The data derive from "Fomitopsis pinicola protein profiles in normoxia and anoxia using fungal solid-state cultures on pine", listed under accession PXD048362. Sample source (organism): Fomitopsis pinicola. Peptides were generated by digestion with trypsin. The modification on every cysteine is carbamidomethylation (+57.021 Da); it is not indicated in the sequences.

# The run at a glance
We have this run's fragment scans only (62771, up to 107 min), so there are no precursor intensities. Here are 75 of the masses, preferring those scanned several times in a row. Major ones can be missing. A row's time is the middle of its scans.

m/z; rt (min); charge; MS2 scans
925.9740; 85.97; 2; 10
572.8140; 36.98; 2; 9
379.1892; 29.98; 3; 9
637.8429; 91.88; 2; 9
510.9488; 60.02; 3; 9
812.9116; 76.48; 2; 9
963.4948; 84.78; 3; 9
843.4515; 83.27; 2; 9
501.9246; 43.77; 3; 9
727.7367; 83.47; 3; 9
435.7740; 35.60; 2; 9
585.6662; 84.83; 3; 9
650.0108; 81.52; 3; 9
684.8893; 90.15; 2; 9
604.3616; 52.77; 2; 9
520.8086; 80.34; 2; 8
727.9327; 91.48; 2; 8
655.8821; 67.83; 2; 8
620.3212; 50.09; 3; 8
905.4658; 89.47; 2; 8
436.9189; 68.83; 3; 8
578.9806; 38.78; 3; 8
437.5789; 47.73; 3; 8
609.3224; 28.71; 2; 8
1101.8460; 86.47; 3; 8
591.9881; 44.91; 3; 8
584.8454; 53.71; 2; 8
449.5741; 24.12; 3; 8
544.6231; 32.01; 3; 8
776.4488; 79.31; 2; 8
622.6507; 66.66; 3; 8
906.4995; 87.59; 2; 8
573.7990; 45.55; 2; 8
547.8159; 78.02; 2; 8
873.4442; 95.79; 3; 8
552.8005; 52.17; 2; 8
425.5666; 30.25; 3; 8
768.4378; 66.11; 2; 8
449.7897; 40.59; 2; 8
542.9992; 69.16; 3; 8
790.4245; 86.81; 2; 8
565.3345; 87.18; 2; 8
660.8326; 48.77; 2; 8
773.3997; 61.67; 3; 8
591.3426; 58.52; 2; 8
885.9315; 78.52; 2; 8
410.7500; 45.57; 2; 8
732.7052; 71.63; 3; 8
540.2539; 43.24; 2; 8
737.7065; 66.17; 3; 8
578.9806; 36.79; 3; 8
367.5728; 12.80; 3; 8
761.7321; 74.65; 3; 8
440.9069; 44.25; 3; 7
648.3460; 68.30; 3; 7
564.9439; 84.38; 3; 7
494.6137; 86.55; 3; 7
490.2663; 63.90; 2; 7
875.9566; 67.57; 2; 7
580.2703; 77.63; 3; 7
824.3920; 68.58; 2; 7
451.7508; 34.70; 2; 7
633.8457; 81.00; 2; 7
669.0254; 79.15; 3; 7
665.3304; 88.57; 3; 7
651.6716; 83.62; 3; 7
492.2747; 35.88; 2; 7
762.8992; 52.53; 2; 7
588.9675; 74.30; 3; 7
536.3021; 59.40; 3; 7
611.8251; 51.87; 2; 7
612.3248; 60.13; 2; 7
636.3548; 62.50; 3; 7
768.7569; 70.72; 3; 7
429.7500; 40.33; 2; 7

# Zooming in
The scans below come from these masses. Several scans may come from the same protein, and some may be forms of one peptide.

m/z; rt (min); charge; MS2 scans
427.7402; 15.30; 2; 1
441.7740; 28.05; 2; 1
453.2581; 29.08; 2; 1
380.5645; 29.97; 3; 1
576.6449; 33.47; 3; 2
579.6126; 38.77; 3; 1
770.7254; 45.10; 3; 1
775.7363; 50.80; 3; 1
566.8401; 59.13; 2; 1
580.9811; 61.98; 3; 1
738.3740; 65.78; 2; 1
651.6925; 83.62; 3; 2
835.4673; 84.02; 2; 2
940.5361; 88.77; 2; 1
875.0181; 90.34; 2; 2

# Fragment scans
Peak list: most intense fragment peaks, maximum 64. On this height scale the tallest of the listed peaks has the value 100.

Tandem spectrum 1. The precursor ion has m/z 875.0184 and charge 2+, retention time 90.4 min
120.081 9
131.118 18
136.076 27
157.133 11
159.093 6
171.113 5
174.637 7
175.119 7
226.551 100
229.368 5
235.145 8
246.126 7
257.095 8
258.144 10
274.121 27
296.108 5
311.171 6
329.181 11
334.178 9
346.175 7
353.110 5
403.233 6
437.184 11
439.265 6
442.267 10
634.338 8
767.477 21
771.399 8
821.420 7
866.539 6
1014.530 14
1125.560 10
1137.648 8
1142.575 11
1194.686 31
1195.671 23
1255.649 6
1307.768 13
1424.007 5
Match: SVAALIGGDVVPLTPALR (confidence 90%)
Annotated peaks:
- y(12), 1194.686
- y(7), 767.477
- y(13), 1307.768
- b(4), 329.181
- b(5), 442.267
- b(3), 258.144
- y(11), 1137.648
- y(1), 175.119
- y(8), 866.539
- b(4)-H2O, 311.171
- y(4)-NH3, 439.265
Likely also present: LCYVALDFEQELQTAAHSSALEK, 3+, precursor 875.10. Ions: b(2) 274.121, b(3) 437.184, y(6) 634.338, y(7) 771.399, y(11) 1142.575

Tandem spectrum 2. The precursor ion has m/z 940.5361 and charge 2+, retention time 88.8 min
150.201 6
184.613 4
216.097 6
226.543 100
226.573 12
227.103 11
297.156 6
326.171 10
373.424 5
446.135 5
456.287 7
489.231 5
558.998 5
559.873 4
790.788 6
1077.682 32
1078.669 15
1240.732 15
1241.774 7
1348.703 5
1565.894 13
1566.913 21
Match: QSVPEVYPQVLALPIAR (confidence 90%)
Annotated peaks:
- y(10), 1077.682
- y(11), 1240.732
- y(14), 1565.894
- VPE internal, 326.171
- y(4), 456.287
- b(2), 216.097
- b(3)-H2O, 297.156
- PEVY internal, 489.231

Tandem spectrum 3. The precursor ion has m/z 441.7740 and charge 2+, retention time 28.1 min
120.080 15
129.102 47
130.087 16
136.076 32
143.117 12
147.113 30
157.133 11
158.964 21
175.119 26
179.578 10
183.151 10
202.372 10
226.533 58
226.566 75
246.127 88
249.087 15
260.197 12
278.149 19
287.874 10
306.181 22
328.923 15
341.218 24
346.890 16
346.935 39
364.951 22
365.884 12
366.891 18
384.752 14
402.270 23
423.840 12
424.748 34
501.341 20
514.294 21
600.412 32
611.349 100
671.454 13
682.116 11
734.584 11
Match: NPAVVAAIK (confidence 99%)
Annotated peaks:
- y(1)-H2O, 129.102
- y(6), 600.412
- y(1), 147.113
- y(4), 402.270
- y(5), 501.341
- y(1)-NH3, 130.087
- y(8)++, 384.752
- y(7), 671.454
- y(2), 260.197

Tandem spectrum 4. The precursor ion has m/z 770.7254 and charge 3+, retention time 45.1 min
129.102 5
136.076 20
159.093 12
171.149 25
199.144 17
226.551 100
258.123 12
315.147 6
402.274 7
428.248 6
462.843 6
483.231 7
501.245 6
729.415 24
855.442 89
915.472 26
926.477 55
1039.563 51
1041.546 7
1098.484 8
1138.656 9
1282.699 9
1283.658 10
Match: VVYNADKGTYANVGEPTEAALK (confidence 60%)
Annotated peaks:
- y(9), 915.472
- a(2), 171.149
- y(7), 729.415
- immonium Y, 136.076
- b(2), 199.144
- y(4), 402.274
- y(1)-H2O, 129.102
Likely also present: WAGSVIAPQGAAAGGAR, 2+, precursor 770.41. Ions: b(2) 258.123, b(3) 315.147, b(5) 501.245, y(10) 855.442, y(11) 926.477, y(12) 1039.563

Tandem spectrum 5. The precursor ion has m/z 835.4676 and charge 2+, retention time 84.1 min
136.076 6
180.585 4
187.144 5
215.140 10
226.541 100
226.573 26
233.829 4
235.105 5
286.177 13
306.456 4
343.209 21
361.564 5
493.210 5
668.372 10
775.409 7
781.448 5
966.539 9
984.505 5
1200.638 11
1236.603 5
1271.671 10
Match: TLALAYAANLPLDPAR (confidence 99%)
Annotated peaks:
- y(3), 343.209
- b(3), 286.177
- y(11), 1200.638
- b(2), 215.140
- y(12), 1271.671
- y(6), 668.372
- y(9), 966.539
- immonium Y, 136.076
- a(2), 187.144
- y(7), 781.448

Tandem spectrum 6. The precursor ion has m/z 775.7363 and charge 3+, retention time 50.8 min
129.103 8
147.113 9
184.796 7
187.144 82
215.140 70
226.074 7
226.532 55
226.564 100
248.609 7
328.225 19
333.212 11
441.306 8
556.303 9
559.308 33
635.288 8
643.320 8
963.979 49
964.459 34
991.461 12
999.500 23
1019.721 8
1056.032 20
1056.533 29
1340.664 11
Match: TIIAPEANRTDIEENVPESVK (confidence 90%)
Annotated peaks:
- a(2), 187.144
- b(2), 215.140
- y(17)++, 963.979
- y(5), 559.308
- y(19)++ isotope, 1056.533
- y(18)++, 999.500
- y(19)++, 1056.032
- b(3), 328.225
- y(3), 333.212
- y(1), 147.113
- y(1)-H2O, 129.103

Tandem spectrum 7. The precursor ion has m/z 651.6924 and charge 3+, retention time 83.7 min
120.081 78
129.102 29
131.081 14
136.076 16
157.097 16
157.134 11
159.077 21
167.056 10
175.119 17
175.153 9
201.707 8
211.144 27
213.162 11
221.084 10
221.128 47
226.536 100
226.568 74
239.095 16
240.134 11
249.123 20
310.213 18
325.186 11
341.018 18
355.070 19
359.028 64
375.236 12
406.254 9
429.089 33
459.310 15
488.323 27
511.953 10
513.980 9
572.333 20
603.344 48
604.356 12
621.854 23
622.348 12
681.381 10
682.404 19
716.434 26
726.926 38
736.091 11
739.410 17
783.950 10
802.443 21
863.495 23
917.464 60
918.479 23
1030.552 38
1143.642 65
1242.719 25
Match: VGTENPLVLIDEVDKVGR (confidence 99%)
Annotated peaks:
- y(10), 1143.642
- y(8), 917.464
- y(9), 1030.552
- y(13)++, 726.926
- a(2), 129.102
- y(11), 1242.719
- y(11)++, 621.854
- y(7), 802.443
- y(10)++, 572.333
- PLV internal, 310.213
- y(1), 175.119
- b(2), 157.097
- y(4), 459.310
- NPL internal, 325.186
- b(3)-H2O, 240.134
- y(14)++, 783.950
Likely also present: SALEVKDDMTFLDLTVR, 3+, precursor 651.67. Ions: b(2) 159.077, y(3) 375.236, y(4) 488.323, y(5) 603.344, y(6) 716.434, y(7) 863.495

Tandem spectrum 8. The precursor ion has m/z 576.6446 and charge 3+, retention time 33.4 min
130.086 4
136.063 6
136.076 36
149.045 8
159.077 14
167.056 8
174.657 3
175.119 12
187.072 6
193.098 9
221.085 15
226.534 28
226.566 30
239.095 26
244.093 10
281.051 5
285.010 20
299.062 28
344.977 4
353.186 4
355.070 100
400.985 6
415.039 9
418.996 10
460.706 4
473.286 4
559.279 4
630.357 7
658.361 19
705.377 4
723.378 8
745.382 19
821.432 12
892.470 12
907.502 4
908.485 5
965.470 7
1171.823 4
Match: AAIHTQTLAYGQQGLR (confidence 90%)
Annotated peaks:
- immonium Y, 136.076
- y(6), 658.361
- y(8), 892.470
- y(1), 175.119
- y(7), 821.432
- b(7), 723.378
- b(9), 907.502
- y(4), 473.286
- b(7)-H2O++, 353.186
- b(7)-H2O, 705.377
Likely also present: DAGYDEVQVR, 2+, precursor 576.27. Ions: b(2) 187.072, b(3) 244.093, y(5) 630.357, y(6) 745.382, y(8) 965.470

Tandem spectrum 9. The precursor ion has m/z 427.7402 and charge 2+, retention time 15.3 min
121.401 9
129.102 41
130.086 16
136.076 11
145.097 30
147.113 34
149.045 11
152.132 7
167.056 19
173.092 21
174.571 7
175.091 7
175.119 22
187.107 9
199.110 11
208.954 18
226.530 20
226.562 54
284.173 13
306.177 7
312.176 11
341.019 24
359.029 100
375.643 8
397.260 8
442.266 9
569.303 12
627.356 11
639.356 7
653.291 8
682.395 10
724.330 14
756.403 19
Match: TAIGDIHK (confidence 99%)
Annotated peaks:
- y(1)-H2O, 129.102
- y(1), 147.113
- a(2), 145.097
- b(2), 173.092
- y(1)-NH3, 130.086
- y(2), 284.173
- y(5), 569.303
- y(6), 682.395
- y(3), 397.260

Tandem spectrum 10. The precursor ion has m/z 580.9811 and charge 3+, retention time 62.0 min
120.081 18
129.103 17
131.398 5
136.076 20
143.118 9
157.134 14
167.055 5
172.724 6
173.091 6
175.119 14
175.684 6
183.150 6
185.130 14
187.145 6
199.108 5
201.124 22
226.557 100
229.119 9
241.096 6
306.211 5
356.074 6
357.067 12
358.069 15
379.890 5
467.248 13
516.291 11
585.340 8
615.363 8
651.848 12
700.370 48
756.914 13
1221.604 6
Match: EVLPEVFRGEPIAER (confidence 90%)
Annotated peaks:
- y(12)++, 700.370
- a(2), 201.124
- immonium F, 120.081
- y(1), 175.119
- y(13)++, 756.914
- y(12)+++, 467.248
- y(11)++, 651.848
- b(2), 229.119
- y(5), 585.340

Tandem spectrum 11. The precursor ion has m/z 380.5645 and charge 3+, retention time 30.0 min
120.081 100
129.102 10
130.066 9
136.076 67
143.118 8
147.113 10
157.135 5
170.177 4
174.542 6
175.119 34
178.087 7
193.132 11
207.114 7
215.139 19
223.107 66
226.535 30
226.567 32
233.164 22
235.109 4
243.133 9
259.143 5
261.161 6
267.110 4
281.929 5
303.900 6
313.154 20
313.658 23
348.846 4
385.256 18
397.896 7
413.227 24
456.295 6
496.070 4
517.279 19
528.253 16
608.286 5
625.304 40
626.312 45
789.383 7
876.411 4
Match: LKEELAAPLR (confidence 25%)
Annotated peaks:
- y(1), 175.119
- y(3), 385.256
- y(3)++, 193.132
- y(4), 456.295

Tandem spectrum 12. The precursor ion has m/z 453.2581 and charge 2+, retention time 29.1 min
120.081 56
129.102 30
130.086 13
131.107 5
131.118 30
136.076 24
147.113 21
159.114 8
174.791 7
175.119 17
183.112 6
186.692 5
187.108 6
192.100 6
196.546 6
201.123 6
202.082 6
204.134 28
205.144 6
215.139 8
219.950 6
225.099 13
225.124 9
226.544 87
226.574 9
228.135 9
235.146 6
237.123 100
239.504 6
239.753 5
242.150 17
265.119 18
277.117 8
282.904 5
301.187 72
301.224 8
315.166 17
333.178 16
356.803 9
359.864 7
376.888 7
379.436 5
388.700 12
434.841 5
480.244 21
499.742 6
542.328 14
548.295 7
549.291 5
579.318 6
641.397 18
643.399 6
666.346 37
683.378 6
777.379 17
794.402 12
Match: TYVGALPGK (confidence 99%)
Annotated peaks:
- a(2), 237.123
- y(3), 301.187
- y(1)-H2O, 129.102
- y(2), 204.134
- immonium Y, 136.076
- y(1), 147.113
- b(2), 265.119
- y(7), 641.397
- y(6), 542.328
- y(1)-NH3, 130.086
- VGA internal, 228.135
- y(2)-NH3, 187.108
Likely also present: IQSVFEGK, 2+, precursor 454.25. Ions: b(2) 242.150, y(3) 333.178, y(4) 480.244, y(6) 666.346, y(7) 794.402

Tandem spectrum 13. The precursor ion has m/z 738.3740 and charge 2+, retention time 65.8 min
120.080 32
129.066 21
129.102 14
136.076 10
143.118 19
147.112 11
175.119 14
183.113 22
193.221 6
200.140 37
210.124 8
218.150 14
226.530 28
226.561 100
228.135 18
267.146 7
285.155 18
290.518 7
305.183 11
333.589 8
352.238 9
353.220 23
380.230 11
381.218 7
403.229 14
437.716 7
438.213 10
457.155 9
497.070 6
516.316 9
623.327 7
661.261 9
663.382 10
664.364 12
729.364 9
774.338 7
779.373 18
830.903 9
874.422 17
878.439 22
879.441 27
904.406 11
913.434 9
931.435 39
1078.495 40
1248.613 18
Match: QVGIFGPDEDLTGK (confidence 99%)
Annotated peaks:
- y(10), 1078.495
- y(9), 931.435
- a(2), 200.140
- immonium F, 120.080
- b(3), 285.155
- y(12), 1248.613
- b(2), 228.135
- y(8), 874.422
- y(1)-H2O, 129.102
- y(1), 147.112
- y(3), 305.183
- b(4)-H2O, 380.230
- p-H2O++, 729.364
- PDED internal, 457.155
- y(9)-H2O, 913.434
- b(2)-H2O, 210.124
- b(4)-NH3, 381.218
- y(8)++, 437.716
- b(3)-H2O, 267.146
Likely also present: LGEHNIDVLEGNEQFINAAK, 3+, precursor 737.71. Ions: y(2) 218.150, y(4) 403.229, y(5) 516.316, y(6) 663.382, b(7) 779.373, b(8) 878.439

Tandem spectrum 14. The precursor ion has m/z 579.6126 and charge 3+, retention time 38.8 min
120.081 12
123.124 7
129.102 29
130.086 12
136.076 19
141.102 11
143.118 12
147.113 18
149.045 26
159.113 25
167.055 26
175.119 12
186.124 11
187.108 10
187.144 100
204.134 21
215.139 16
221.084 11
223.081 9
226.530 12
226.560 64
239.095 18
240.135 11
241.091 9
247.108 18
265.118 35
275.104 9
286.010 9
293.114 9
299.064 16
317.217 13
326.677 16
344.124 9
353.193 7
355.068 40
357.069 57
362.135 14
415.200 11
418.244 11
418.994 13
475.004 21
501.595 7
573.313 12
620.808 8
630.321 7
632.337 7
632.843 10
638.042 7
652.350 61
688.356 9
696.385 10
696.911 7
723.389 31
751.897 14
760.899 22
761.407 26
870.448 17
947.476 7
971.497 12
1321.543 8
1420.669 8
Match: EYSVEGTTFAPHGSVR (confidence 90%)
Annotated peaks:
- y(6), 652.350
- a(2), 265.118
- y(7), 723.389
- immonium Y, 136.076
- y(8), 870.448
- y(6)++, 326.677
- b(3)-H2O, 362.135
- immonium F, 120.081
- y(1), 175.119
- y(9), 971.497
- y(4), 418.244
- b(2), 293.114
- b(2)-H2O, 275.104
- y(12)-H2O++, 620.808
- y(7)-H2O++, 353.193

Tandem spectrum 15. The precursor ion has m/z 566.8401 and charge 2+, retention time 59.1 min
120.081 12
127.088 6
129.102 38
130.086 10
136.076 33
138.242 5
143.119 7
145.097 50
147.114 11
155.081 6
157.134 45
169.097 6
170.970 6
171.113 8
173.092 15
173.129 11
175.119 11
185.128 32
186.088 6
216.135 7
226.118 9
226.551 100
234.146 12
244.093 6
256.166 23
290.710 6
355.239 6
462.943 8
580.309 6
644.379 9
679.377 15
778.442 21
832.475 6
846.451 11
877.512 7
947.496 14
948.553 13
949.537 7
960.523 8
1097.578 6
Match: ALAVVVFTGQK (confidence 99%)
Annotated peaks:
- a(2), 157.134
- y(1)-H2O, 129.102
- b(2), 185.128
- b(3), 256.166
- y(7), 778.442
- y(6), 679.377
- y(9), 948.553
- immonium F, 120.081
- y(1), 147.114
- y(1)-NH3, 130.086
- y(8), 877.512
- b(4), 355.239
- y(5), 580.309

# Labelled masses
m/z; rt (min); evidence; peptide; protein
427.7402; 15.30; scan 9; TAIGDIHK; Calcium-transporting ATPase (S8F232)
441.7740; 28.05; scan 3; NPAVVAAIK; PIM1
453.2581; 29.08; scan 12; TYVGALPGK; PIM1
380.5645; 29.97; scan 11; LKEELAAPLR (only a guess); -
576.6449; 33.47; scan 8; AAIHTQTLAYGQQGLR; Calcium-transporting ATPase (S8F232)
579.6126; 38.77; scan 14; EYSVEGTTFAPHGSVR; Calcium-transporting ATPase (S8F232)
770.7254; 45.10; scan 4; VVYNADKGTYANVGEPTEAALK (uncertain); Calcium-transporting ATPase (S8F232), if the peptide is right
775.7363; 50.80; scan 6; TIIAPEANRTDIEENVPESVK; PIM1
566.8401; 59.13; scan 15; ALAVVVFTGQK; Calcium-transporting ATPase (S8F232)
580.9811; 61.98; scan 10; EVLPEVFRGEPIAER; PIM1
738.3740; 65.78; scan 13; QVGIFGPDEDLTGK; Calcium-transporting ATPase (S8F232)
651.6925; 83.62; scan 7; VGTENPLVLIDEVDKVGR; PIM1
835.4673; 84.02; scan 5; TLALAYAANLPLDPAR; Calcium-transporting ATPase (S8F232)
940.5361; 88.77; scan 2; QSVPEVYPQVLALPIAR; PIM1
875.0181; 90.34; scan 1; SVAALIGGDVVPLTPALR; Calcium-transporting ATPase (S8F232)

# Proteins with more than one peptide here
- Scans 1, 5, 8, 9, 13, 14 and 15: 7 peptides of Calcium-transporting ATPase (FOMPIDRAFT_102065, S8F232, Fomitopsis schrenkii). These scans cover residues 219-237, 377-392, 521-570 and 630-643 of its 993 residues. Scan 4 may belong here too.
- Scans 2, 3, 6, 7, 10 and 12: 6 peptides of Lon protease homolog, mitochondrial (PIM1, S8E9Q2, Fomitopsis schrenkii). These scans cover residues 155-171, 186-194, 605-613, 621-638, 1012-1032 and 1045-1059 of its 1067 residues.